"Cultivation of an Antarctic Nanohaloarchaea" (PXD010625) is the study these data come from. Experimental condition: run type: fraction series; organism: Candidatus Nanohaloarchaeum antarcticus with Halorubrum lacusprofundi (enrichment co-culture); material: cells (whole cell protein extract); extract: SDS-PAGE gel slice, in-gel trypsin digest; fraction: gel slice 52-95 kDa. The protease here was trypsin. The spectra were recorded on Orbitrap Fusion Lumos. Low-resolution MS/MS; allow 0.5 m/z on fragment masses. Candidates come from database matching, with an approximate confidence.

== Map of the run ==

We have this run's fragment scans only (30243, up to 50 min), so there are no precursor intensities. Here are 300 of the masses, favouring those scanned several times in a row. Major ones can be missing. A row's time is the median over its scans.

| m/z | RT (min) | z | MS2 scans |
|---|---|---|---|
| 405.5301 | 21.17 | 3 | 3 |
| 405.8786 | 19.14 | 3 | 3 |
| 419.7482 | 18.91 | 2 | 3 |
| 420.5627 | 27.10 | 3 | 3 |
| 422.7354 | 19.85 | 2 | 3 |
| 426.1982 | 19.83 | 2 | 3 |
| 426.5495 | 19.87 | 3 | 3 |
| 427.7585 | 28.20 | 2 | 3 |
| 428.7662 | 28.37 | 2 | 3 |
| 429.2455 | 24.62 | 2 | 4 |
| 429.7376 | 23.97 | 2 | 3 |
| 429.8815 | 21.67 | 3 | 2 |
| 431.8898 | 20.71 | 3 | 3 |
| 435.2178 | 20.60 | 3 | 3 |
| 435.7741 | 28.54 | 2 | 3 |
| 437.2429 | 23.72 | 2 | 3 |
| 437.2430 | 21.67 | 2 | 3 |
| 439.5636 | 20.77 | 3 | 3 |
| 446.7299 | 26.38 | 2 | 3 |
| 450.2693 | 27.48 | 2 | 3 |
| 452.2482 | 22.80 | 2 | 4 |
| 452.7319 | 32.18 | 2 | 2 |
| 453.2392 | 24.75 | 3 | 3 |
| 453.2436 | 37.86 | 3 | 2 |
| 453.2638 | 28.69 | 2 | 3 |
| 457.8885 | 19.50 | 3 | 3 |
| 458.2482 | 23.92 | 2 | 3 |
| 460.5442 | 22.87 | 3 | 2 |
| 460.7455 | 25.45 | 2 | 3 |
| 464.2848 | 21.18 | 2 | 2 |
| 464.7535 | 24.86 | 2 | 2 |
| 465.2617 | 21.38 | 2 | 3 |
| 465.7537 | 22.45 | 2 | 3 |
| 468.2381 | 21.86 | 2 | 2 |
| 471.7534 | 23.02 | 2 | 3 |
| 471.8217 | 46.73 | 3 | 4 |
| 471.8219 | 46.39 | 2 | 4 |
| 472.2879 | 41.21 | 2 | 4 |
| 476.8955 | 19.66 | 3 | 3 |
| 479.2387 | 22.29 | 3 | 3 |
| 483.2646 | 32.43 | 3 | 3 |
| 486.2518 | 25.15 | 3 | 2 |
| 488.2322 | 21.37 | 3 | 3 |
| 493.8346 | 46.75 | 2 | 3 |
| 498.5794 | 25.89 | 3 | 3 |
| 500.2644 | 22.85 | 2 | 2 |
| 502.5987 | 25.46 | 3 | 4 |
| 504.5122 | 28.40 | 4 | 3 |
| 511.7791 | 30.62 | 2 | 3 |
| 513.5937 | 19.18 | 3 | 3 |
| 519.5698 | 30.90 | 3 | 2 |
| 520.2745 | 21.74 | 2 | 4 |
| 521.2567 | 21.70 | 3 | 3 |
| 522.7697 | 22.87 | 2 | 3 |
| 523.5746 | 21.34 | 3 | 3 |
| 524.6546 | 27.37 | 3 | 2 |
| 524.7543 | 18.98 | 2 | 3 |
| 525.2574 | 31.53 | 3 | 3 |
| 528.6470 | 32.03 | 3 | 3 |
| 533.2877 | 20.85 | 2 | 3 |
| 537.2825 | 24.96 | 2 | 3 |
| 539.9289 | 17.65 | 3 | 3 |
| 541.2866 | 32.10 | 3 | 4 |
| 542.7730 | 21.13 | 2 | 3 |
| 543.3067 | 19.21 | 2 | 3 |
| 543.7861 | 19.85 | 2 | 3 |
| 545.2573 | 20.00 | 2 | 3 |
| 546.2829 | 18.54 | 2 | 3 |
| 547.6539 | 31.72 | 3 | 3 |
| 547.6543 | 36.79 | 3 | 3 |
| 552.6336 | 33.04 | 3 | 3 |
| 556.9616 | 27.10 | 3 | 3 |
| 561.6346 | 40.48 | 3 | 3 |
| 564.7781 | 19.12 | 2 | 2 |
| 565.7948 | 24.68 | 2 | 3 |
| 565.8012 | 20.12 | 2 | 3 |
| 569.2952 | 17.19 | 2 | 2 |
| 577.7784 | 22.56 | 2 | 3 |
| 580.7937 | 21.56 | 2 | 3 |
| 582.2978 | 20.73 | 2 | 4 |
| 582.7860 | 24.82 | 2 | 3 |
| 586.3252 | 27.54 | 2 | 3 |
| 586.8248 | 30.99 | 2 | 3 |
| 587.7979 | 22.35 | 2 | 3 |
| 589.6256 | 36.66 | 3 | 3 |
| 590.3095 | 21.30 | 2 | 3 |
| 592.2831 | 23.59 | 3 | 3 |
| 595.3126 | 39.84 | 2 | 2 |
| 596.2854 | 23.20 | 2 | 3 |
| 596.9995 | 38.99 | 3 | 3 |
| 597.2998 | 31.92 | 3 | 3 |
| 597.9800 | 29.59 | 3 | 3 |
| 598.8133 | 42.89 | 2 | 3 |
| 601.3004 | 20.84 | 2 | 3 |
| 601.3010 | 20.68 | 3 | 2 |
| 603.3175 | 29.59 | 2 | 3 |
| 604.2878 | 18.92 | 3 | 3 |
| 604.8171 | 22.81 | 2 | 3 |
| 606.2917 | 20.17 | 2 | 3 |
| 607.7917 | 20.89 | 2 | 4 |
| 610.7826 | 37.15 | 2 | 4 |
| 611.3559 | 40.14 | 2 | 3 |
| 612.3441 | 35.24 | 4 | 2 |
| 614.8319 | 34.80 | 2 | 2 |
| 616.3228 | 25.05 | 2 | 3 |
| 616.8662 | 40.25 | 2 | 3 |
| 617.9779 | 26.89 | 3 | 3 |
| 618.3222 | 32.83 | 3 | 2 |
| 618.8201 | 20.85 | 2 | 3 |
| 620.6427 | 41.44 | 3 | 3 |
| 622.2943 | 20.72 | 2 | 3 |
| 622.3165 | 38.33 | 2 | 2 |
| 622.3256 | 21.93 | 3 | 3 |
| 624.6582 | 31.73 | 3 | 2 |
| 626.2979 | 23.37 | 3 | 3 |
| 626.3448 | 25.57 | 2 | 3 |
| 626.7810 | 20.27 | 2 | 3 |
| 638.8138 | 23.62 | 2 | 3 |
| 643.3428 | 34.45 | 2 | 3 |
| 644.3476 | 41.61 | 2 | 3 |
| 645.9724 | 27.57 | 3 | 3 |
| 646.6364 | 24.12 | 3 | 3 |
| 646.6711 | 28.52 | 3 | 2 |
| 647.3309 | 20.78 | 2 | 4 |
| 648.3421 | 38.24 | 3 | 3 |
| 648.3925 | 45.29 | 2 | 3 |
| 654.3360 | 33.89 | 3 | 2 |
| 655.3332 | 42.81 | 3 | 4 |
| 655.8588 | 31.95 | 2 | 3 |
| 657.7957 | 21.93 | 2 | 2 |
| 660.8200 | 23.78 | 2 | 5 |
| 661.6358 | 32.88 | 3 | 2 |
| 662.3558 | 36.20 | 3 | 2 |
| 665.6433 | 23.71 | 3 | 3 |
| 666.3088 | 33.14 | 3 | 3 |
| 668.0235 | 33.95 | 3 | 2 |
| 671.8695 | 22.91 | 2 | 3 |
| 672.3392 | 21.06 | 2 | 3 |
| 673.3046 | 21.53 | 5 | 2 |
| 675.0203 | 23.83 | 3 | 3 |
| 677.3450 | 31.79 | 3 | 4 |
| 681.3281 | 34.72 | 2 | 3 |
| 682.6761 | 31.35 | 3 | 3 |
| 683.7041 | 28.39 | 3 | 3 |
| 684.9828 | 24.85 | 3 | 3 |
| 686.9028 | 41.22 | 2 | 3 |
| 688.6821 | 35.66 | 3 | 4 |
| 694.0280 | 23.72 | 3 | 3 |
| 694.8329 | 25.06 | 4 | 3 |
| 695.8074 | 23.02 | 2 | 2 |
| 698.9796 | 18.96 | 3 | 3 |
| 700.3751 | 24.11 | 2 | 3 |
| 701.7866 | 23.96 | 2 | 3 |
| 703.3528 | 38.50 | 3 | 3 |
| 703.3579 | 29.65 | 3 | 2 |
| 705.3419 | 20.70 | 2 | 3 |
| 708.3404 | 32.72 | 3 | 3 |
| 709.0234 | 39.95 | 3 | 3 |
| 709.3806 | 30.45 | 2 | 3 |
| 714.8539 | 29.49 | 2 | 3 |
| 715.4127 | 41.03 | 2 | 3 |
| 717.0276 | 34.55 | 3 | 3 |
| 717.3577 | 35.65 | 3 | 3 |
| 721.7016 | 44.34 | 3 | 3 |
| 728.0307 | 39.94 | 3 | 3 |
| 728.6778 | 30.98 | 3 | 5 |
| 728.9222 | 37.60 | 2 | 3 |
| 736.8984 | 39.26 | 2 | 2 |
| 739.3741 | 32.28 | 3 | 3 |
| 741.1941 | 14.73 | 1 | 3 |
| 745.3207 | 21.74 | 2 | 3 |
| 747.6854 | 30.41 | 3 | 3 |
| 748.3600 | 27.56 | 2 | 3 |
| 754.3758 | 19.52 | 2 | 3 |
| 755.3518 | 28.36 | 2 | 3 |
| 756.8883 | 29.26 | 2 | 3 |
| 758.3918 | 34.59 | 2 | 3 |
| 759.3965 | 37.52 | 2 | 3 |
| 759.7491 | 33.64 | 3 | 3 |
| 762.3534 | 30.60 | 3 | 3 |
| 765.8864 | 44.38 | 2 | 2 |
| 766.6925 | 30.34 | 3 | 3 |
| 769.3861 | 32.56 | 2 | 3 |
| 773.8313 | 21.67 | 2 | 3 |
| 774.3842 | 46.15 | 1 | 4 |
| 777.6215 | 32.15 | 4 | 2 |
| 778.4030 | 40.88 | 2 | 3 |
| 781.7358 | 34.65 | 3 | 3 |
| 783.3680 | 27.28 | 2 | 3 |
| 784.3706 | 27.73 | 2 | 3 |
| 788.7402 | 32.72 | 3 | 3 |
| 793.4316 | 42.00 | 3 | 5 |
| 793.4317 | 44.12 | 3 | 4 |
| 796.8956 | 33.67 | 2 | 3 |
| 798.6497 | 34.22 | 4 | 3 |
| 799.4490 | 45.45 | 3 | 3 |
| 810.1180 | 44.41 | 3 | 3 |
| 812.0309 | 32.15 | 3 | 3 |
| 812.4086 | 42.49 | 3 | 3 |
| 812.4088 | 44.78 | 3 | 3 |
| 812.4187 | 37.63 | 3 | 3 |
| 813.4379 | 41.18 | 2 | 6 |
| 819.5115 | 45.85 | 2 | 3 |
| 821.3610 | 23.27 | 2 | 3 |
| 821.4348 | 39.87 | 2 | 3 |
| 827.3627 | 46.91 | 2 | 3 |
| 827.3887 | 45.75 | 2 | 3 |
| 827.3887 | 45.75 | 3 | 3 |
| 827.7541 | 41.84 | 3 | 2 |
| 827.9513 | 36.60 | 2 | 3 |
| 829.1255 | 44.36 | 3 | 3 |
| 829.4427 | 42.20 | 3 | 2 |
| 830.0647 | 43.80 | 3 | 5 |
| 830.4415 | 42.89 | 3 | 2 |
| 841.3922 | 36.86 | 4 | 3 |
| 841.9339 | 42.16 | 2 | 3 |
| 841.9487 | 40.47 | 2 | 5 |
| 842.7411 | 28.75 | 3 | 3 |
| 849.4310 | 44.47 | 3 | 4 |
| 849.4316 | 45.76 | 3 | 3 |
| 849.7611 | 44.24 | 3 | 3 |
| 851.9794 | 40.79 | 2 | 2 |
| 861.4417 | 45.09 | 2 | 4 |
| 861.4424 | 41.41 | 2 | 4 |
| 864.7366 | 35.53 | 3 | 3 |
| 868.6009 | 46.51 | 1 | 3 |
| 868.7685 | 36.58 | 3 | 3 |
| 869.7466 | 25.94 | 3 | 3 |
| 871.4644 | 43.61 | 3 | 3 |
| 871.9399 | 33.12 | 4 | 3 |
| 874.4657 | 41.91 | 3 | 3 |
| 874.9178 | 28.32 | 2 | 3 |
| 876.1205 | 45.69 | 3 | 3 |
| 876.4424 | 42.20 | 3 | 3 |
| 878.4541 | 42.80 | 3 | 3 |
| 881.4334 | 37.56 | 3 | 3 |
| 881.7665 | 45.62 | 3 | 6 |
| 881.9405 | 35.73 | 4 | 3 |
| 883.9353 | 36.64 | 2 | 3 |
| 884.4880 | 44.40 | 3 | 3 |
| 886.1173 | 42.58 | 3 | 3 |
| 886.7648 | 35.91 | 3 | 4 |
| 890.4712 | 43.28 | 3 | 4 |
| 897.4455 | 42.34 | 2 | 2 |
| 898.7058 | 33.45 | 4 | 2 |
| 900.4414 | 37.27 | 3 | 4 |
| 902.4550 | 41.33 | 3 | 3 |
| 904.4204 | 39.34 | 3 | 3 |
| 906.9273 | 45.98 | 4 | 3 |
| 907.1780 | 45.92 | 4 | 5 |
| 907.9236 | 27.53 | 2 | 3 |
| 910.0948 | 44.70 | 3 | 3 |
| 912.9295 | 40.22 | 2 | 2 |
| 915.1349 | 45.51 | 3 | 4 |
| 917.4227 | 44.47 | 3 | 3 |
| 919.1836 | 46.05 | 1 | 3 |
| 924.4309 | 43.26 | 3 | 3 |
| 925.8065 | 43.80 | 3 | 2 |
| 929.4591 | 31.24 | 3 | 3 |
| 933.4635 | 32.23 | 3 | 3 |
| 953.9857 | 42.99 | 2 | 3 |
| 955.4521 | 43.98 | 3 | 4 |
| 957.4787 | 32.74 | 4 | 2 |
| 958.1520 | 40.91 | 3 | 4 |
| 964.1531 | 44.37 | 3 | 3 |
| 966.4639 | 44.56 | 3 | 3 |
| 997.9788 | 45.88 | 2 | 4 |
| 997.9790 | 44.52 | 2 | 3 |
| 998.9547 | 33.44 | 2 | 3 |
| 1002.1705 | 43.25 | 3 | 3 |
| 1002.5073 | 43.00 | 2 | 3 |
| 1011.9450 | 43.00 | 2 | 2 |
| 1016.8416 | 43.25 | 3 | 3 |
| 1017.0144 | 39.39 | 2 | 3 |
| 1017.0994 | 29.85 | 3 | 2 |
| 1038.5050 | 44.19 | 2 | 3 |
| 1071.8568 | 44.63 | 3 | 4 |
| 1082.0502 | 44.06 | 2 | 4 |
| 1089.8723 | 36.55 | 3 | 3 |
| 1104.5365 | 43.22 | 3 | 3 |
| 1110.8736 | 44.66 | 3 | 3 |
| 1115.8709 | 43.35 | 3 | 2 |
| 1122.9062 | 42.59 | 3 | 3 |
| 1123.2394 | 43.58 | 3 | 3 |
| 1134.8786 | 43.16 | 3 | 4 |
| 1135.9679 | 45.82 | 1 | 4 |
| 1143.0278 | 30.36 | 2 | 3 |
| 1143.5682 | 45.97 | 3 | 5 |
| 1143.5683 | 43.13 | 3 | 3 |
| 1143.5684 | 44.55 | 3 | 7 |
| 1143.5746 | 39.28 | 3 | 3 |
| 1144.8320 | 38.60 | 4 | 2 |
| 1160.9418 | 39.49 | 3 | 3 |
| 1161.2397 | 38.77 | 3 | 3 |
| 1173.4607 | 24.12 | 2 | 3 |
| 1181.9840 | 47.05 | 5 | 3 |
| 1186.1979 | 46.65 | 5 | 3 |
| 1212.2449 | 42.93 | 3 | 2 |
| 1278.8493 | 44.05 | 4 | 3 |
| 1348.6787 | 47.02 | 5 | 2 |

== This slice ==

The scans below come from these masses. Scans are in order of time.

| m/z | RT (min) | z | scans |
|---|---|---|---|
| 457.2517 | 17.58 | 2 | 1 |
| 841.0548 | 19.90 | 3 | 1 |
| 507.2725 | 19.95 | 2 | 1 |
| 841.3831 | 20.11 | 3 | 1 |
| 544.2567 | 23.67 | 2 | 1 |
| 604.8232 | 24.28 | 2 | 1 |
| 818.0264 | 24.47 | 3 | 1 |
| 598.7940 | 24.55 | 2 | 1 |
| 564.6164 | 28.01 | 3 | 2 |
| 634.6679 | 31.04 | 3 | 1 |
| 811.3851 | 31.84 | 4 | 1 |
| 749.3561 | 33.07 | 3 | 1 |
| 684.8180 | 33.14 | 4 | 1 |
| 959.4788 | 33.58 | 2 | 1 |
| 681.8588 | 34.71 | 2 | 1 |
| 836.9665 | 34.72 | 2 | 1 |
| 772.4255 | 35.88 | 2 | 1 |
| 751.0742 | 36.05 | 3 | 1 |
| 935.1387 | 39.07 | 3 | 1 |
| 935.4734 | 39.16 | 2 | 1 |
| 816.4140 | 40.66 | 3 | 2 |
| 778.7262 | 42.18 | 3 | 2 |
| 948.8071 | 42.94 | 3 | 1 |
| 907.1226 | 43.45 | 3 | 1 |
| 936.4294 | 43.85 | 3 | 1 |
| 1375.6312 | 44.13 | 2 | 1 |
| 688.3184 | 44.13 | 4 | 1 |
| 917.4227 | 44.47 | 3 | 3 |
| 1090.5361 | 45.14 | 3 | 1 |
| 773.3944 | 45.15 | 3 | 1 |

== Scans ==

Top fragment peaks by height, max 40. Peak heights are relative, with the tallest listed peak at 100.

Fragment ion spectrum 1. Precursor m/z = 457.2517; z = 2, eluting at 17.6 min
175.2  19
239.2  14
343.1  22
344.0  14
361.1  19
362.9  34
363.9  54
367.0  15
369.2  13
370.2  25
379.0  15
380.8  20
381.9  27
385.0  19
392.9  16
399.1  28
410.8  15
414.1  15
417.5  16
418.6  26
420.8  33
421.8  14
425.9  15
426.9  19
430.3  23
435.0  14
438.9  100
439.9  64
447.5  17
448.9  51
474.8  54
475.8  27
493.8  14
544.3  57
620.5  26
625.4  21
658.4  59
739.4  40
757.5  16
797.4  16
Ions assigned:
* 175.2 = y1
* 544.3 = y5
* 658.4 = y6
* 370.2 = b3
* 625.4 = b6
* 739.4 = b7
* 430.3 = y4-17
* 797.4 = y7-17
* 239.2 = b2-17
Shortlist:
1) VRNPSANR (confidence 85%)

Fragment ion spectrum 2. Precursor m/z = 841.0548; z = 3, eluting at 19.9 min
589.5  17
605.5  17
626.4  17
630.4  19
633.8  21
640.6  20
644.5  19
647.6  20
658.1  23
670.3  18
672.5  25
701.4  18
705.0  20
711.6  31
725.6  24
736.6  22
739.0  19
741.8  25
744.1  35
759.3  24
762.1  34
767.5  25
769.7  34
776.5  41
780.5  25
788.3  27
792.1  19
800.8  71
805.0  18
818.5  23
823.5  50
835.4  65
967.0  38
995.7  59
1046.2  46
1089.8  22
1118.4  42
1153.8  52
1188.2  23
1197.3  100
Ions assigned:
* 967.0 = y20^2+
* 995.7 = y21^2+
* 1046.2 = y22^2+
* 1089.8 = y23^2+
* 1118.4 = y24^2+
* 1153.8 = y25^2+
* 769.7 = y25^3+
* 1197.3 = y26^2+
* 672.5 = b16^2+
* 835.4 = p-18^3+
Shortlist:
1) KSAGSTGPNGETGAGAETGTGDETGRR (confidence 90%)

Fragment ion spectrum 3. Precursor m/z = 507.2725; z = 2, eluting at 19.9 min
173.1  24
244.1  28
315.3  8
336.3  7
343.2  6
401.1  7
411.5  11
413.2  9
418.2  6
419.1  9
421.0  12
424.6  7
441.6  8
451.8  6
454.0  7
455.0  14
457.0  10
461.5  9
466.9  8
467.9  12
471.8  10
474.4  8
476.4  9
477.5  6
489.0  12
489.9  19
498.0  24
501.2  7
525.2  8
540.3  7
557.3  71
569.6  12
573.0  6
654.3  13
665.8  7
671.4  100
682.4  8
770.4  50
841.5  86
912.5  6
Ions assigned:
* 557.3 = y5
* 671.4 = y6
* 336.3 = y6^2+
* 770.4 = y7
* 841.5 = y8
* 912.5 = y9
* 457.0 = y9^2+
* 173.1 = b2
* 244.1 = b3
* 343.2 = b4
* 540.3 = y5-17
* 654.3 = y6-17
Shortlist:
1) TAAVNPNQAK (confidence 99%)

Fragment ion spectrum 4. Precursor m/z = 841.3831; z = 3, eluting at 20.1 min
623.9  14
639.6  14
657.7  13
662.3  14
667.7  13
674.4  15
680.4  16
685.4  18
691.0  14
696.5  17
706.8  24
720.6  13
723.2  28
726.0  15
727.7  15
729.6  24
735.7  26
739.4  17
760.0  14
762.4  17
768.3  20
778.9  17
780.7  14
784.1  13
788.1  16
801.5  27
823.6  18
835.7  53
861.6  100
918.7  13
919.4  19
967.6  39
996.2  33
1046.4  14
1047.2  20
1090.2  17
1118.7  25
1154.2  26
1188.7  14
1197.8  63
Against scan 2, this peptide measures about 0.98 Da heavier. The peaks in common include that scan's y22^2+, y23^2+, y24^2+, y25^2+ and y26^2+.
Ions assigned:
* 768.3 = y16^2+
* 861.6 = y18^2+
* 919.4 = y19^2+
* 967.6 = y20^2+
* 996.2 = y21^2+
* 1046.4 = y22^2+
* 1090.2 = y23^2+
* 1118.7 = y24^2+
* 1154.2 = y25^2+
* 1197.8 = y26^2+
* 801.5 = b9
* 788.1 = b18^2+
* 835.7 = p-18^3+
Shortlist:
1) KSAGSTGPN[Deamidated]GETGAGAETGTGDETGRR (confidence 85%)

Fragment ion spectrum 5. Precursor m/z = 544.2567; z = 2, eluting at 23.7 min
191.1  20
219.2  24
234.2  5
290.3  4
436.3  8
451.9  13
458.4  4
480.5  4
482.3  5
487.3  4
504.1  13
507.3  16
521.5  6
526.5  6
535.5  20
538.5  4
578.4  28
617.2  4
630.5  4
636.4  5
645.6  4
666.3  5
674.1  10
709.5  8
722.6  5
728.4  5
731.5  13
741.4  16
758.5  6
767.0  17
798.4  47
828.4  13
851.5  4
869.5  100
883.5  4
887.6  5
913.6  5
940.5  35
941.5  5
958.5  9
Ions assigned:
* 234.2 = y2
* 436.3 = y4
* 507.3 = y5
* 578.4 = y6
* 741.4 = y7
* 798.4 = y8
* 869.5 = y9
* 940.5 = y10
* 219.2 = b2
* 290.3 = b3
* 851.5 = y9-18
* 191.1 = a2
* 482.3 = a5
* 535.5 = p-18^2+
Shortlist:
1) FAAGYAASDSK (confidence 99%)

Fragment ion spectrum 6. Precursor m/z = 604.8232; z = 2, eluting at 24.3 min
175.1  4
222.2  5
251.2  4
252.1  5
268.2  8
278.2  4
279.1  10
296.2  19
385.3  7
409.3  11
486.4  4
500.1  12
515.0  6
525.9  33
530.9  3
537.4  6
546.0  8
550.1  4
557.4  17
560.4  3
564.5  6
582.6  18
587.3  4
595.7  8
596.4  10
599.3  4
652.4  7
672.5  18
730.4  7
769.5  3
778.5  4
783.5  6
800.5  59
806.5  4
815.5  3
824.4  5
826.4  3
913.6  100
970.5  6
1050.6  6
Ions assigned:
* 175.1 = y1
* 385.3 = y3
* 486.4 = y4
* 557.4 = y5
* 672.5 = y6
* 800.5 = y7
* 913.6 = y8
* 1050.6 = y9
* 525.9 = y9^2+
* 296.2 = b2
* 409.3 = b3
* 537.4 = b4
* 652.4 = b5
* 824.4 = b7
* 783.5 = y7-17
* 278.2 = b2-18
* 806.5 = b7-18
* 268.2 = a2
* 279.1 = b2-17 or y5^2+
Shortlist:
1) [Carbamidomethyl]-THLQDATPIR (confidence 80%)
2) TH[Carbamidomethyl]LQDATPIR (confidence 5%)
The fragments leave the site open.

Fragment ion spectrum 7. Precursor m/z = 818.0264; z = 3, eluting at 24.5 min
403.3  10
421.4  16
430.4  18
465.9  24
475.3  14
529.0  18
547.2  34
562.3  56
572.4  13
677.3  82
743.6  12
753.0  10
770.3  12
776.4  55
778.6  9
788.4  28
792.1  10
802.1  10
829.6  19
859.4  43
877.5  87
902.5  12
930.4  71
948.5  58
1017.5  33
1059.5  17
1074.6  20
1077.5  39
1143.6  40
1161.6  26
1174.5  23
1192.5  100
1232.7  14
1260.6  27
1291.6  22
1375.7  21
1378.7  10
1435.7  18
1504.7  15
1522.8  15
Ions assigned:
* 475.3 = y5
* 562.3 = y6
* 677.3 = y7
* 776.4 = y8
* 877.5 = y9
* 948.5 = y10
* 1077.5 = y11
* 1192.5 = y12
* 1291.6 = y13
* 1378.7 = y14
* 1435.7 = y15
* 1522.8 = y16
* 403.3 = b3
* 547.2 = b5
* 859.4 = b9
* 430.4 = b9^2+
* 930.4 = b10
* 465.9 = b10^2+
* 1017.5 = b11
* 1074.6 = b12
* 1161.6 = b13
* 1260.6 = b14
* 1375.7 = b15
* 1504.7 = b16
* 1059.5 = y11-18
* 1174.5 = y12-18
* 770.3 = b8-18
* 1143.6 = b13-18
* 572.4 = b13-18^2+
* 902.5 = a10
* 753.0 = b16^2+ or y16-18^2+
* 788.4 = b8 or b17^2+
Shortlist:
1) RMDGSPGSAASGSVDEATVDSGGGER (confidence 99%)

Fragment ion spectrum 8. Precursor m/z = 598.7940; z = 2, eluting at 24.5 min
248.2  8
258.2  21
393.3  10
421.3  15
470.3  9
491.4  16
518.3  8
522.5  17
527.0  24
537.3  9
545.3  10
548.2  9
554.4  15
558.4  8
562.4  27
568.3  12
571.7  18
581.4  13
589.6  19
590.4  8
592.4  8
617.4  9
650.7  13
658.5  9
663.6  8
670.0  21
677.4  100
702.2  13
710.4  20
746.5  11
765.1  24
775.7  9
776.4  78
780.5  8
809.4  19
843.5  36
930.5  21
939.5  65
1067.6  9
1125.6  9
Ions assigned:
* 248.2 = y2
* 491.4 = y5
* 562.4 = y6
* 677.4 = y7
* 776.4 = y8
* 939.5 = y9
* 470.3 = y9^2+
* 1125.6 = y11
* 258.2 = b3
* 421.3 = b4
* 393.3 = a4
Shortlist:
1) AGEYVDASGVTK (confidence 99%)

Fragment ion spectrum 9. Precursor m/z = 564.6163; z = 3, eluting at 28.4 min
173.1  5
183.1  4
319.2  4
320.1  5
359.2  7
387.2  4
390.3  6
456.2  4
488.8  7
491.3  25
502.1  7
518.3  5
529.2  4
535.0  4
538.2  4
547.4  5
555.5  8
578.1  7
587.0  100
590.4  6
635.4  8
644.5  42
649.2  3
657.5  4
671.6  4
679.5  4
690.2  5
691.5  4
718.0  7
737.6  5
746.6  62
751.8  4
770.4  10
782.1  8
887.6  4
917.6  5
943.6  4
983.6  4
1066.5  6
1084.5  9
Ions assigned:
* 319.2 = y3
* 390.3 = y4
* 491.3 = y5
* 590.4 = y6
* 691.5 = y7
* 488.8 = y9^2+
* 587.0 = y11^2+
* 644.5 = y12^2+
* 718.0 = y13^2+
* 746.6 = y14^2+
* 782.1 = y15^2+
* 183.1 = b2-18
* 387.2 = b4-18
* 983.6 = b9-18
* 1084.5 = b10-18
* 173.1 = a2
Shortlist:
1) EAGFDPVRETVTAGSR (confidence 99%)

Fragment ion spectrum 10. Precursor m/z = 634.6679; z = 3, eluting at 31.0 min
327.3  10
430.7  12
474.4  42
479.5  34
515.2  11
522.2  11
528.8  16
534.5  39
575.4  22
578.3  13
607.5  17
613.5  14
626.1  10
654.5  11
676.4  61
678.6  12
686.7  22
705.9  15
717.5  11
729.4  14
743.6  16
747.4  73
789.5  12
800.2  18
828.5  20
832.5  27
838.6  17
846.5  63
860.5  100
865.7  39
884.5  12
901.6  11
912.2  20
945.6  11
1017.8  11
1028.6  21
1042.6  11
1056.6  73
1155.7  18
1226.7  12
Ions assigned:
* 474.4 = y4
* 575.4 = y5
* 676.4 = y6
* 747.4 = y7
* 846.5 = y8
* 945.6 = y9
* 1042.6 = y10
* 522.2 = y10^2+
* 800.2 = y15^2+
* 865.7 = y16^2+
* 607.5 = b5
* 860.5 = b8
* 479.5 = b9^2+
* 1056.6 = b10
* 528.8 = b10^2+
* 1155.7 = b11
* 578.3 = b11^2+
* 1226.7 = b12
* 729.4 = y7-18
* 828.5 = y8-18
* 717.5 = y14-18^2+
* 705.9 = b14-18^2+
* 832.5 = a8
Shortlist:
1) TAMFRPGVPVVATTPSDR (confidence 99%)

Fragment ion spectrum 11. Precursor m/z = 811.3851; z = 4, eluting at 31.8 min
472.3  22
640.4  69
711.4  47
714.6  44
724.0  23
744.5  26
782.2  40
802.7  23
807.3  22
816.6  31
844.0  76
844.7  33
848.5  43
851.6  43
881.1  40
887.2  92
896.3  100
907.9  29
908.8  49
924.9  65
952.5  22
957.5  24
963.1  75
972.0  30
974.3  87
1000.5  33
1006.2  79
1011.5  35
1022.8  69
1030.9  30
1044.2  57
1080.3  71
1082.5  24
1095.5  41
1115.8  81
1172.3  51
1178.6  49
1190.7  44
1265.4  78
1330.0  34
Ions assigned:
* 640.4 = y5
* 711.4 = y6
* 848.5 = y7
* 1011.5 = y8
* 1082.5 = y9
* 851.6 = y15^2+
* 907.9 = y16^2+
* 972.0 = y17^2+
* 1022.8 = y18^2+
* 1080.3 = y19^2+
* 1115.8 = y20^2+
* 744.5 = y20^3+
* 1172.3 = y21^2+
* 782.2 = y21^3+
* 1265.4 = y23^2+
* 844.0 = y23^3+
* 1330.0 = y24^2+
* 887.2 = y24^3+
* 924.9 = y25^3+
* 1006.2 = y27^3+
* 1044.2 = y28^3+
* 472.3 = b4
* 963.1 = y26^3+ or y17-18^2+
Shortlist:
1) INEDLEGELADTKLAGEQSFAYHAPC[Carbamidomethyl]HAR (confidence 99%)

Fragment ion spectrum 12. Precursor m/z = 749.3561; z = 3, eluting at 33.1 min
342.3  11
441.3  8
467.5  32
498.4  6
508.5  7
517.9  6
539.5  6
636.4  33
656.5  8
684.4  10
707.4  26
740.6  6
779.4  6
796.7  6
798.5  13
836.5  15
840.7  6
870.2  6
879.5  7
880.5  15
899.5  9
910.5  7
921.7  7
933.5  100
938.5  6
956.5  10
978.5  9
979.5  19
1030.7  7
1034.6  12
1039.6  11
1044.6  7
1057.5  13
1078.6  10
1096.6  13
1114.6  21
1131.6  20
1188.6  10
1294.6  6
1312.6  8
Ions assigned:
* 539.5 = y5
* 636.4 = y6
* 707.4 = y7
* 836.5 = y8
* 933.5 = y9
* 467.5 = y9^2+
* 1034.6 = y10
* 517.9 = y10^2+
* 1131.6 = y11
* 1188.6 = y12
* 342.3 = b3
* 441.3 = b4
* 498.4 = b5
* 684.4 = b6
* 798.5 = b7
* 899.5 = b8
* 956.5 = b9
* 1057.5 = b10
* 1114.6 = b11
* 1312.6 = b13
* 938.5 = b9-18
* 1039.6 = b10-18
* 1096.6 = b11-18
* 1294.6 = b13-18
* 796.7 = b16-18^2+
* 656.5 = a6
Shortlist:
1) FGHVGWNTGTGPTPEAPFGGMK picked at isotope +1 (confidence 99%)

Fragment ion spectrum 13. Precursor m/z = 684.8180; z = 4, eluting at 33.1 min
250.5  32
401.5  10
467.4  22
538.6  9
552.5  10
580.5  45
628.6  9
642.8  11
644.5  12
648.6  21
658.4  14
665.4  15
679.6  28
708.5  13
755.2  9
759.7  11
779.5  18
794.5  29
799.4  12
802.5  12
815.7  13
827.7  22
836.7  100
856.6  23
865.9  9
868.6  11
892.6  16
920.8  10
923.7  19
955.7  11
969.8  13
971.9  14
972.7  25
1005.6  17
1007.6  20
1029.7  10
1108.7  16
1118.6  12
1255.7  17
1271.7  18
Ions assigned: nothing assigned
Shortlist: unassigned

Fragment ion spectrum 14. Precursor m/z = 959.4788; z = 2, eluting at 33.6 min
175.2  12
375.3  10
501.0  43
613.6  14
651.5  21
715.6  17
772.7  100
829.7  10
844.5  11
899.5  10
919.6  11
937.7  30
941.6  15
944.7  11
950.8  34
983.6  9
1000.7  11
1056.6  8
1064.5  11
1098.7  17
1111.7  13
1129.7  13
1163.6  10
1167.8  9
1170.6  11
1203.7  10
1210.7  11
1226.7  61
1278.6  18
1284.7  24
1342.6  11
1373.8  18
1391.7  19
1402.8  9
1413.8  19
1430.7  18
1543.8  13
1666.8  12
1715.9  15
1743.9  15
Ions assigned:
* 175.2 = y1
* 715.6 = y7
* 844.5 = y8
* 1000.7 = y9
* 501.0 = y9^2+
* 651.5 = y11^2+
* 1543.8 = y13
* 772.7 = y13^2+
* 1203.7 = b10
* 1743.9 = b16
* 983.6 = y9-17
* 1098.7 = y10-17
* 1284.7 = y11-17
* 1413.8 = y12-17
* 1056.6 = b9-18
* 1715.9 = a16
* 375.3 = y3 or b4
* 1430.7 = b13 or y12
* 950.8 = p-18^2+
Shortlist:
1) MGADIEWDREAGVITVR (confidence 99%)

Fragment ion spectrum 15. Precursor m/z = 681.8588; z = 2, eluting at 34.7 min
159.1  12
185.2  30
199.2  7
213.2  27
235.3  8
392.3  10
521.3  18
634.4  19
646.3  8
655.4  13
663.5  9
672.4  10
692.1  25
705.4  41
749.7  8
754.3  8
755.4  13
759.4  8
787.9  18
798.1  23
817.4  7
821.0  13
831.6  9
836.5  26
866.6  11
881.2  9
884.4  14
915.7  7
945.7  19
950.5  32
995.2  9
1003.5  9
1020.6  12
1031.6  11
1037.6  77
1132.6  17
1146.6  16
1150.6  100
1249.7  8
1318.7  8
Ions assigned:
* 392.3 = y4
* 521.3 = y5
* 634.4 = y6
* 705.4 = y7
* 836.5 = y8
* 950.5 = y9
* 1037.6 = y10
* 1150.6 = y11
* 1249.7 = y12
* 213.2 = b2
* 1020.6 = y10-17
* 1132.6 = y11-18
* 185.2 = a2
Shortlist:
1) LVLSNMAIEMGGK (confidence 99%)

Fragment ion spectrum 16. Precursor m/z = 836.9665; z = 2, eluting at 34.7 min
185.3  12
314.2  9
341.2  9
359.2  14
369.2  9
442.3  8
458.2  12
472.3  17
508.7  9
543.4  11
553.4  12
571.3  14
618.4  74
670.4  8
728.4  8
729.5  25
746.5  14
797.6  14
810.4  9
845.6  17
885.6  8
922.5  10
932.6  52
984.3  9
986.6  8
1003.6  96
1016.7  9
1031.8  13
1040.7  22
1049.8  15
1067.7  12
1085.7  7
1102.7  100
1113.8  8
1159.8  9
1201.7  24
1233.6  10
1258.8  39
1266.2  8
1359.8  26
Ions assigned:
* 618.4 = y5
* 746.5 = y6
* 845.6 = y7
* 932.6 = y8
* 1003.6 = y9
* 1102.7 = y10
* 1201.7 = y11
* 1258.8 = y12
* 1359.8 = y13
* 185.3 = b2
* 314.2 = b3
* 472.3 = b5
* 571.3 = b6
* 670.4 = b7
* 728.4 = y6-18
* 729.5 = y6-17
* 986.6 = y9-17
* 1085.7 = y10-17
* 553.4 = b6-18
* 810.4 = b9-18
* 543.4 = a6
Shortlist:
1) LAETGVVASVQPNFLK (confidence 99%)

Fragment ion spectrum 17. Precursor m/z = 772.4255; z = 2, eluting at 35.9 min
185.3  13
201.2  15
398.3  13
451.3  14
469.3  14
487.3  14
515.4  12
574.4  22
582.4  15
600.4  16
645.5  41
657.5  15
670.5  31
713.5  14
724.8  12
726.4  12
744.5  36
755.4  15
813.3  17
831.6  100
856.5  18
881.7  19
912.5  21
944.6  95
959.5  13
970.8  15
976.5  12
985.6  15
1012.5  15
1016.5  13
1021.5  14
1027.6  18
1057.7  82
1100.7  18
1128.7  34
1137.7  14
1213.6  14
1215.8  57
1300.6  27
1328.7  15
Ions assigned:
* 574.4 = y5
* 645.5 = y6
* 744.5 = y7
* 831.6 = y8
* 944.6 = y9
* 1057.7 = y10
* 1128.7 = y11
* 1215.8 = y12
* 201.2 = b2
* 487.3 = b5
* 600.4 = b6
* 713.5 = b7
* 398.3 = b4-18
* 469.3 = b5-18
* 582.4 = b6-18
Shortlist:
1) EAQSALLSVATAINR (confidence 99%)

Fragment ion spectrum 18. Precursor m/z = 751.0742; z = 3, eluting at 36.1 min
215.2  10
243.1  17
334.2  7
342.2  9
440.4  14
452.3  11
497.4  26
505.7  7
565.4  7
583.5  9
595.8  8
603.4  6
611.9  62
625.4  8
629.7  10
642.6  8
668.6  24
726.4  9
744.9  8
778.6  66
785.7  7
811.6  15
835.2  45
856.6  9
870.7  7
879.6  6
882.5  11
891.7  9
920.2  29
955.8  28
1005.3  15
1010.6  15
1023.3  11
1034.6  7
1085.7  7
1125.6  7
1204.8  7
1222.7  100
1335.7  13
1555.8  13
Ions assigned:
* 497.4 = y4
* 625.4 = y5
* 811.6 = y7
* 882.5 = y8
* 1010.6 = y9
* 505.7 = y9^2+
* 1125.6 = y10
* 1222.7 = y11
* 611.9 = y11^2+
* 1335.7 = y12
* 668.6 = y12^2+
* 1555.8 = y14
* 778.6 = y14^2+
* 835.2 = y15^2+
* 891.7 = y16^2+
* 920.2 = y17^2+
* 955.8 = y18^2+
* 1005.3 = y19^2+
* 243.1 = b2
* 342.2 = b3
* 583.5 = b6
* 1204.8 = y11-18
* 452.3 = b5-18
* 565.4 = b6-18
* 215.2 = a2
Shortlist:
1) ELVAGLIGYLPDQAGEKPPQR (confidence 99%)

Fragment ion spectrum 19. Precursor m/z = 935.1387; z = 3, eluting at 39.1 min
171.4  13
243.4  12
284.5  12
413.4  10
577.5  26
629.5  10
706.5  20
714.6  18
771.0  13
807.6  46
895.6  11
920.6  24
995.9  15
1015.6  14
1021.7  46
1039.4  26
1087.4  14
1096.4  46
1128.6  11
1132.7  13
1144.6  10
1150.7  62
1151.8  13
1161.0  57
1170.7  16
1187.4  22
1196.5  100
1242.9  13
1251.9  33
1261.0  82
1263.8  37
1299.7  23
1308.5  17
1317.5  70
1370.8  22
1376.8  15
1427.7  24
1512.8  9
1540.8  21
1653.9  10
Ions assigned:
* 577.5 = y5
* 706.5 = y6
* 807.6 = y7
* 920.6 = y8
* 1021.7 = y9
* 1150.7 = y10
* 1263.8 = y11
* 1376.8 = y12
* 895.6 = y15^2+
* 995.9 = y17^2+
* 1039.4 = y18^2+
* 1096.4 = y19^2+
* 1161.0 = y20^2+
* 1196.5 = y21^2+
* 1261.0 = y22^2+
* 1317.5 = y23^2+
* 413.4 = b4
* 1170.7 = b11
* 1299.7 = b12
* 1427.7 = b13
* 714.6 = b13^2+
* 1540.8 = b14
* 771.0 = b14^2+
* 1653.9 = b15
* 1132.7 = y10-18
* 1187.4 = y21-18^2+
* 1251.9 = y22-18^2+
* 1308.5 = y23-18^2+
* 1512.8 = a14
* 1151.8 = y10 13C
Shortlist:
1) AVLEAENSAEREQLLETLTEGMEIK (confidence 99%)

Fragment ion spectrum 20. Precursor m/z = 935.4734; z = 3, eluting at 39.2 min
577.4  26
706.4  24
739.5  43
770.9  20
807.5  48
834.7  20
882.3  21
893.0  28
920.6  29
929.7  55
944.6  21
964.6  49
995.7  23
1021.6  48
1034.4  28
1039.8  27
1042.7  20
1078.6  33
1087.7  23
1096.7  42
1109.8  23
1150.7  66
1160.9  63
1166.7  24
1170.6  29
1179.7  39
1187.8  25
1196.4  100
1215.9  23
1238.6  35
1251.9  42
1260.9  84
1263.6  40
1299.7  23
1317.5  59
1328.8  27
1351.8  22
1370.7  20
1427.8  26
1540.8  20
Ions assigned:
* 577.4 = y5
* 706.4 = y6
* 807.5 = y7
* 920.6 = y8
* 1021.6 = y9
* 1150.7 = y10
* 1263.6 = y11
* 995.7 = y17^2+
* 1160.9 = y20^2+
* 1196.4 = y21^2+
* 1260.9 = y22^2+
* 1317.5 = y23^2+
* 1170.6 = b11
* 1299.7 = b12
* 1427.8 = b13
* 1540.8 = b14
* 770.9 = b14^2+
Shortlist:
1) AVLEAENSAEREQLLETLTEGMEIK picked at isotope +1 (confidence 98%)

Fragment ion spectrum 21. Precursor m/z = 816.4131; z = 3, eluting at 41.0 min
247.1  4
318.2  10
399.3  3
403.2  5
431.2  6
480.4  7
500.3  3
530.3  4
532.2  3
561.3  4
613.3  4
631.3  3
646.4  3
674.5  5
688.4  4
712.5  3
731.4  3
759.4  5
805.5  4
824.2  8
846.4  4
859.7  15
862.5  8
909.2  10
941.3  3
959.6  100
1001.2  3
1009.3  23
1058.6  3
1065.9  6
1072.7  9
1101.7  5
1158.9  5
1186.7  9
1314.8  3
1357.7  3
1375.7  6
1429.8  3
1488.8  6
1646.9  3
Ions assigned:
* 561.3 = y5
* 674.5 = y6
* 805.5 = y7
* 862.5 = y8
* 959.6 = y9
* 480.4 = y9^2+
* 1072.7 = y10
* 1186.7 = y11
* 1314.8 = y12
* 1429.8 = y13
* 1646.9 = y15
* 824.2 = y15^2+
* 859.7 = y16^2+
* 909.2 = y17^2+
* 1009.3 = y19^2+
* 1065.9 = y20^2+
* 1158.9 = y22^2+
* 247.1 = b2
* 318.2 = b3
* 431.2 = b4
* 530.3 = b5
* 1375.7 = b13
* 688.4 = b13^2+
* 1488.8 = b14
* 613.3 = b6-18
* 712.5 = b7-18
* 1357.7 = b13-18
Shortlist:
1) MDALVTVAGC[Carbamidomethyl]DKNLPGMLMAAIR (confidence 99%)

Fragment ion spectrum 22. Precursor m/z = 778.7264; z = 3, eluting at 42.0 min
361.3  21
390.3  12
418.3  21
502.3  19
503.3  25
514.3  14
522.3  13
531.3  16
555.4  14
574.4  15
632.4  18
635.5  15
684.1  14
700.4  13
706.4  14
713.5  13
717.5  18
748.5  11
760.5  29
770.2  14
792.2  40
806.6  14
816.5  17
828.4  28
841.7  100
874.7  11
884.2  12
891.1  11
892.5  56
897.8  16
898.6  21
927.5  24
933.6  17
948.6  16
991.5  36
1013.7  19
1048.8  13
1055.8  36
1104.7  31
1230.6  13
Ions assigned:
* 522.3 = y4
* 635.5 = y5
* 706.4 = y6
* 892.5 = y8
* 991.5 = y9
* 1104.7 = y10
* 717.5 = b7
* 816.5 = b8
* 1230.6 = b12
* 390.3 = y3-17
* 700.4 = b7-17
* 841.7 = b17-18^2+
Shortlist:
1) FNAVDAVVGNDQLVDAAIDM[Oxidation]LK (confidence 90%)

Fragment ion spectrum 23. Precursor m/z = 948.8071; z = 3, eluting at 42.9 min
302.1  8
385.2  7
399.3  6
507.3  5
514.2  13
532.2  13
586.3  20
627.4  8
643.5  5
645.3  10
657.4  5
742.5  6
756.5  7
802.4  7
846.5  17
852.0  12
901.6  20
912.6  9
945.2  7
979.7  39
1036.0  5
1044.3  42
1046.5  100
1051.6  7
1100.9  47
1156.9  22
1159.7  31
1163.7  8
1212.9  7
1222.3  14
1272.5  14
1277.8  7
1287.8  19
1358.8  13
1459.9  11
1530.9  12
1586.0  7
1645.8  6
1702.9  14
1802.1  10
Ions assigned:
* 586.3 = y4
* 802.4 = y6
* 1046.5 = y8
* 1159.7 = y9
* 1287.8 = y10
* 1358.8 = y11
* 1459.9 = y12
* 1530.9 = y13
* 1645.8 = y14
* 1702.9 = y15
* 852.0 = y15^2+
* 1802.1 = y16
* 901.6 = y16^2+
* 979.7 = y18^2+
* 1044.3 = y19^2+
* 1100.9 = y20^2+
* 1156.9 = y21^2+
* 1272.5 = y23^2+
* 302.1 = b3
* 532.2 = b5
* 645.3 = b6
* 1212.9 = y22-18^2+
* 385.2 = b4-18
* 514.2 = b5-18
* 627.4 = b6-18
Shortlist:
1) DGETEILEGVVGDATAKLPFTDWQPR (confidence 99%)

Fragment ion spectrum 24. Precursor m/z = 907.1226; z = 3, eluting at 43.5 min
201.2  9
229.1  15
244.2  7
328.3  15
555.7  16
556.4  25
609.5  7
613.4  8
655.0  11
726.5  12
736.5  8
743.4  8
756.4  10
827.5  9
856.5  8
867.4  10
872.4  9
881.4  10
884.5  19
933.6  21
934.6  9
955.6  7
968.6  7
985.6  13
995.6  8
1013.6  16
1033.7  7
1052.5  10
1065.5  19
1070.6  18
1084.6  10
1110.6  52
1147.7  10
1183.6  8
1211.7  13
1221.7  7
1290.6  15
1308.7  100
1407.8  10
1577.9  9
Ions assigned:
* 244.2 = y2
* 609.5 = y5
* 756.4 = y6
* 884.5 = y8
* 1110.6 = y10
* 1211.7 = y11
* 1308.7 = y12
* 655.0 = y12^2+
* 1407.8 = y13
* 229.1 = b2
* 328.3 = b3
* 556.4 = b5
* 613.4 = b6
* 726.5 = b7
* 1070.6 = b11
* 1183.6 = b12
* 867.4 = y8-17
* 1290.6 = y12-18
* 1052.5 = b11-18
* 201.2 = a2
* 985.6 = a10
* 827.5 = y7 or b8
* 995.6 = b10-18 or y9-18
* 1013.6 = y9 or b10
Shortlist:
1) DLVLDGLTDAGLEVPTPEGAFYAMPK (confidence 99%)

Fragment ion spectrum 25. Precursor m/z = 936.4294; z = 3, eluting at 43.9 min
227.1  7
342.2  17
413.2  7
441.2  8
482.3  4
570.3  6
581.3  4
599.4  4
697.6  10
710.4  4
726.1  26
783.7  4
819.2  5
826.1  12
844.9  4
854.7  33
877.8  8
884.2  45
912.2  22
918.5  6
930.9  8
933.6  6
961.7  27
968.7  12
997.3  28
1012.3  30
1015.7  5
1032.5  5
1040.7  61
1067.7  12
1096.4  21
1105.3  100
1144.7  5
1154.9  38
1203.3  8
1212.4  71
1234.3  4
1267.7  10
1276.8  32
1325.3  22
Ions assigned:
* 1032.5 = y7
* 726.1 = y11^2+
* 783.7 = y12^2+
* 819.2 = y13^2+
* 854.7 = y14^2+
* 570.3 = y14^3+
* 912.2 = y15^2+
* 961.7 = y16^2+
* 997.3 = y17^2+
* 1040.7 = y18^2+
* 1105.3 = y19^2+
* 1154.9 = y20^2+
* 1212.4 = y21^2+
* 1276.8 = y22^2+
* 1325.3 = y23^2+
* 884.2 = y23^3+
* 599.4 = b6
* 1144.7 = y8-17
* 1203.3 = y21-18^2+
* 1267.7 = y22-18^2+
* 877.8 = y23-18^3+
* 482.3 = b5-18
* 710.4 = b7-18
* 1096.4 = y19-18^2+ or y19-17^2+
Shortlist:
1) GTPEDVESAVDAADAAFEEWRE[Carbamidomethyl]LSR (confidence 25%)
2) GTPEDVESAVDAADAAFEE[Carbamidomethyl]WRELSR (confidence 25%)
3) GTPEDVESAVDAADAAFE[Carbamidomethyl]EWRELSR (confidence 10%)
4) GTPEDVESAVDAAD[Carbamidomethyl]AAFEEWRELSR (confidence 5%)
The fragments leave the site open.

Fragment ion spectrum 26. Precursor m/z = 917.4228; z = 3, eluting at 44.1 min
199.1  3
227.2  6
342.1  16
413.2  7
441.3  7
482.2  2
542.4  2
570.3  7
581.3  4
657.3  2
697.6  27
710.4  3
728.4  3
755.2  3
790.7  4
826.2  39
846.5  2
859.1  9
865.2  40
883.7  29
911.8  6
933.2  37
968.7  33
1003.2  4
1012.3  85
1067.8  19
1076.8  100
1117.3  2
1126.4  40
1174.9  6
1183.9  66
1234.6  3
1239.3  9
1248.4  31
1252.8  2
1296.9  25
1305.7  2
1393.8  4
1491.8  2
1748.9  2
Ions assigned:
* 846.5 = y6
* 1393.8 = y11
* 697.6 = y11^2+
* 755.2 = y12^2+
* 790.7 = y13^2+
* 826.2 = y14^2+
* 883.7 = y15^2+
* 933.2 = y16^2+
* 968.7 = y17^2+
* 1012.3 = y18^2+
* 1076.8 = y19^2+
* 1126.4 = y20^2+
* 1183.9 = y21^2+
* 1248.4 = y22^2+
* 1296.9 = y23^2+
* 865.2 = y23^3+
* 728.4 = b7
* 1234.6 = y9-17
* 1305.7 = y10-17
* 1491.8 = y12-17
* 1748.9 = y15-17
* 1067.8 = y19-18^2+
* 1239.3 = y22-18^2+
* 482.2 = b5-18
* 581.3 = b6-18
* 710.4 = b7-18
* 859.1 = y23-18^3+ or y23-17^3+
Shortlist:
1) GTPEDVESAVDAADAAFEEWRELSR (confidence 99%)

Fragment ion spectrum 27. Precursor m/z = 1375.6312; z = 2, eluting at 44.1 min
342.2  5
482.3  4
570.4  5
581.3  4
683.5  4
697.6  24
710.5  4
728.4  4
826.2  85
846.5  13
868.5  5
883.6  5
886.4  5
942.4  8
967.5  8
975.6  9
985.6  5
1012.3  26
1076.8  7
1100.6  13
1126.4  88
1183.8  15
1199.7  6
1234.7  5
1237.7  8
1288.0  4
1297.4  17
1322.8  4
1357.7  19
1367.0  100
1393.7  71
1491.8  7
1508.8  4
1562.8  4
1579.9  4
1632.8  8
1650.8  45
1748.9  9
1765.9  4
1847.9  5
The same neutral mass as scan 26, in a different charge state and at about the same time. Shared peaks include scan 26's y6, y11, y14^2+, y15^2+, y18^2+, y19^2+, y20^2+ and y21^2+.
Ions assigned:
* 846.5 = y6
* 975.6 = y7
* 1322.8 = y10
* 1393.7 = y11
* 1508.8 = y12
* 1579.9 = y13
* 1650.8 = y14
* 826.2 = y14^2+
* 1765.9 = y15
* 883.6 = y15^2+
* 1012.3 = y18^2+
* 1076.8 = y19^2+
* 1126.4 = y20^2+
* 1183.8 = y21^2+
* 728.4 = b7
* 886.4 = b9
* 985.6 = b10
* 1100.6 = b11
* 1357.7 = b14
* 1234.7 = y9-17
* 1491.8 = y12-17
* 1562.8 = y13-17
* 1632.8 = y14-18
* 1748.9 = y15-17
* 1847.9 = y16-17
* 482.3 = b5-18
* 581.3 = b6-18
* 710.5 = b7-18
* 868.5 = b9-18
* 967.5 = b10-18
* 1367.0 = p-18^2+
Shortlist:
1) GTPEDVESAVDAADAAFEEWRELSR (confidence 99%)

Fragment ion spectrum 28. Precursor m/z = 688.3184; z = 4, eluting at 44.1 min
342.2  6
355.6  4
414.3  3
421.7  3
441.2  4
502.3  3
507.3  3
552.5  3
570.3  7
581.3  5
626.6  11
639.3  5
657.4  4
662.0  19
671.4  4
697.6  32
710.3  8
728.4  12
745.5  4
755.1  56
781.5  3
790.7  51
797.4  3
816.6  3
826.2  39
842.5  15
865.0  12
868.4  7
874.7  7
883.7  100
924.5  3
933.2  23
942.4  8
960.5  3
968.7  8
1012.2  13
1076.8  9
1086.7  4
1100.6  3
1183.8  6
Same neutral mass as scan 26, in a different charge state and at about the same time. Recurring here: scan 26's y14^2+, y15^2+, y16^2+, y17^2+, y18^2+, y19^2+, y21^2+ and y23^3+.
Ions assigned:
* 626.6 = y9^2+
* 662.0 = y10^2+
* 697.6 = y11^2+
* 755.1 = y12^2+
* 790.7 = y13^2+
* 826.2 = y14^2+
* 883.7 = y15^2+
* 933.2 = y16^2+
* 968.7 = y17^2+
* 1012.2 = y18^2+
* 1076.8 = y19^2+
* 1183.8 = y21^2+
* 865.0 = y23^3+
* 728.4 = b7
* 1100.6 = b11
* 781.5 = y13-18^2+
* 581.3 = b6-18
* 710.3 = b7-18
* 797.4 = b8-18
* 868.4 = b9-18
Shortlist:
1) GTPEDVESAVDAADAAFEEWRELSR (confidence 99%)

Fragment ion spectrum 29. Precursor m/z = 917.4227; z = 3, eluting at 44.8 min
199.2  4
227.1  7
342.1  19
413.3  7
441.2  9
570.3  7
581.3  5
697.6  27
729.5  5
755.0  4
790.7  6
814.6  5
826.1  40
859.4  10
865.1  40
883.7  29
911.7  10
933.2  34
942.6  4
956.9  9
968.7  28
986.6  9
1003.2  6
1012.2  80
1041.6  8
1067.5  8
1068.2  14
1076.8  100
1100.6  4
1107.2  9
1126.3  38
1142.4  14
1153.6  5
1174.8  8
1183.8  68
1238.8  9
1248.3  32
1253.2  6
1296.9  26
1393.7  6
Same precursor as scan 26. Recurring here: scan 26's y17^2+, y18^2+, y19^2+, y20^2+, y21^2+, y22^2+, y23^2+ and y23^3+.
Ions assigned:
* 1393.7 = y11
* 697.6 = y11^2+
* 755.0 = y12^2+
* 790.7 = y13^2+
* 826.1 = y14^2+
* 883.7 = y15^2+
* 933.2 = y16^2+
* 968.7 = y17^2+
* 1012.2 = y18^2+
* 1076.8 = y19^2+
* 1126.3 = y20^2+
* 1183.8 = y21^2+
* 1248.3 = y22^2+
* 1296.9 = y23^2+
* 865.1 = y23^3+
* 1100.6 = b11
* 1003.2 = y18-18^2+
* 1067.5 = y19-18^2+
* 1174.8 = y21-18^2+
* 581.3 = b6-18
* 1153.6 = b12-18
* 911.7 = p-18^3+
Shortlist:
1) GTPEDVESAVDAADAAFEEWRELSR (confidence 99%)

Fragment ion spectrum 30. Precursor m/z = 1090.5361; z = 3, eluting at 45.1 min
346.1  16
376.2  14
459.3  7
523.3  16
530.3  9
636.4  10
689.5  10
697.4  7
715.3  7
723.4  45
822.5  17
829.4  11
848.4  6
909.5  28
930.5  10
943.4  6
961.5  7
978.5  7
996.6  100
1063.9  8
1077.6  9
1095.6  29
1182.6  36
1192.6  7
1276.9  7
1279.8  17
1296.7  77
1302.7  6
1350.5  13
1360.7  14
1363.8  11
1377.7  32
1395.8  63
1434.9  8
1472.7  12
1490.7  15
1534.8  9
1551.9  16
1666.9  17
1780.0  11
Ions assigned:
* 376.2 = y4
* 523.3 = y5
* 636.4 = y6
* 723.4 = y7
* 822.5 = y8
* 909.5 = y9
* 996.6 = y10
* 1095.6 = y11
* 1182.6 = y12
* 1296.7 = y13
* 1395.8 = y14
* 1551.9 = y16
* 1666.9 = y17
* 1780.0 = y18
* 346.1 = b3
* 459.3 = b4
* 530.3 = b5
* 715.3 = b8
* 829.4 = b9
* 930.5 = b10
* 1077.6 = b11
* 1192.6 = b12
* 1377.7 = b14
* 1490.7 = b15
* 1279.8 = y13-17
* 1534.8 = y16-17
* 697.4 = b8-18
* 1302.7 = b13-18
* 1360.7 = b14-17
* 1472.7 = b15-18
* 689.5 = b14^2+ or y14-18^2+
Shortlist:
1) TEDIAGGANTFDQGIIDGVVNSVSSVSLFGGSR (confidence 99%)

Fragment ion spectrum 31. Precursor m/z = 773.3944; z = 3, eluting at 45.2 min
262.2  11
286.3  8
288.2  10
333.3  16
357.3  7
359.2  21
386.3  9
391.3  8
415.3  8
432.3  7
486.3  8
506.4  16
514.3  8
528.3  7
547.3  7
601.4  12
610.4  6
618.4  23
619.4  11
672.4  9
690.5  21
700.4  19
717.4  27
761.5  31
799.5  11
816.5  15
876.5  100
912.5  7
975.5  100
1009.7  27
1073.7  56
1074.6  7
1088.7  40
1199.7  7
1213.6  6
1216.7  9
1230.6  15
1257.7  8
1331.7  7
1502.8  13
Relative to scan 22, this peptide measures about 16.00 Da lighter. Recurring here: scan 22's b7, b8 and b12. Shifted by that mass: scan 22's y4 to 506.4, y5 to 619.4, y6 to 690.5, y8 to 876.5, y9 to 975.5.
Ions assigned:
* 391.3 = y3
* 506.4 = y4
* 619.4 = y5
* 690.5 = y6
* 761.5 = y7
* 876.5 = y8
* 975.5 = y9
* 1088.7 = y10
* 1216.7 = y11
* 1331.7 = y12
* 1502.8 = y14
* 262.2 = b2
* 333.3 = b3
* 432.3 = b4
* 547.3 = b5
* 618.4 = b6
* 717.4 = b7
* 359.2 = b7^2+
* 816.5 = b8
* 1230.6 = b12
* 1199.7 = y11-17
* 415.3 = b4-17
* 700.4 = b7-17
* 799.5 = b8-17
* 1213.6 = b12-17
* 601.4 = b6-17 or y5-18
* 672.4 = b13^2+ or y6-18
Shortlist:
1) FNAVDAVVGNDQLVDAAIDMLK (confidence 99%)

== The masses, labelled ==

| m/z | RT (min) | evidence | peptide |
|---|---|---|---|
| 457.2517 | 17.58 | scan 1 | VRNPSANR |
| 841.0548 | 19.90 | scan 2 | KSAGSTGPNGETGAGAETGTGDETGRR |
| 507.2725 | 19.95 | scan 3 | TAAVNPNQAK |
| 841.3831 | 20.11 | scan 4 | KSAGSTGPN[Deamidated]GETGAGAETGTGDETGRR |
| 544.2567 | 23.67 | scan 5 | FAAGYAASDSK |
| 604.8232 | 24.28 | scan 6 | [Carbamidomethyl]-THLQDATPIR (site uncertain) |
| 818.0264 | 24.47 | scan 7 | RMDGSPGSAASGSVDEATVDSGGGER |
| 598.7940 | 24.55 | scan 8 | AGEYVDASGVTK |
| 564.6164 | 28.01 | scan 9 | EAGFDPVRETVTAGSR |
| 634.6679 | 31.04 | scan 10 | TAMFRPGVPVVATTPSDR |
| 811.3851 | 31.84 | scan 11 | INEDLEGELADTKLAGEQSFAYHAPC[Carbamidomethyl]HAR |
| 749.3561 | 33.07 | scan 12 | FGHVGWNTGTGPTPEAPFGGMK picked at isotope +1 |
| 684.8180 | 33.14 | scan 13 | not assigned |
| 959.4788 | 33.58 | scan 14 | MGADIEWDREAGVITVR |
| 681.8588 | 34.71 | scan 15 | LVLSNMAIEMGGK |
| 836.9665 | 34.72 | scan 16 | LAETGVVASVQPNFLK |
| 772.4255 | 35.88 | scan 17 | EAQSALLSVATAINR |
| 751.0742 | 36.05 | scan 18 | ELVAGLIGYLPDQAGEKPPQR |
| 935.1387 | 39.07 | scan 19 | AVLEAENSAEREQLLETLTEGMEIK |
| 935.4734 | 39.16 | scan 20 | AVLEAENSAEREQLLETLTEGMEIK picked at isotope +1 |
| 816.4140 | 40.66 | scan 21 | MDALVTVAGC[Carbamidomethyl]DKNLPGMLMAAIR |
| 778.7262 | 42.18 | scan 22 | FNAVDAVVGNDQLVDAAIDM[Oxidation]LK |
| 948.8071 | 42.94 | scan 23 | DGETEILEGVVGDATAKLPFTDWQPR |
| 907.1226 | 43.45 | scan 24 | DLVLDGLTDAGLEVPTPEGAFYAMPK |
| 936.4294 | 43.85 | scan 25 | GTPEDVESAVDAADAAFEEWRE[Carbamidomethyl]LSR (only a guess) |
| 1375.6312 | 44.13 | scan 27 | GTPEDVESAVDAADAAFEEWRELSR |
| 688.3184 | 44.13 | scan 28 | GTPEDVESAVDAADAAFEEWRELSR |
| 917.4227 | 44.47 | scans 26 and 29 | GTPEDVESAVDAADAAFEEWRELSR |
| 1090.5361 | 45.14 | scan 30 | TEDIAGGANTFDQGIIDGVVNSVSSVSLFGGSR |
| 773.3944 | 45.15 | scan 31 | FNAVDAVVGNDQLVDAAIDMLK |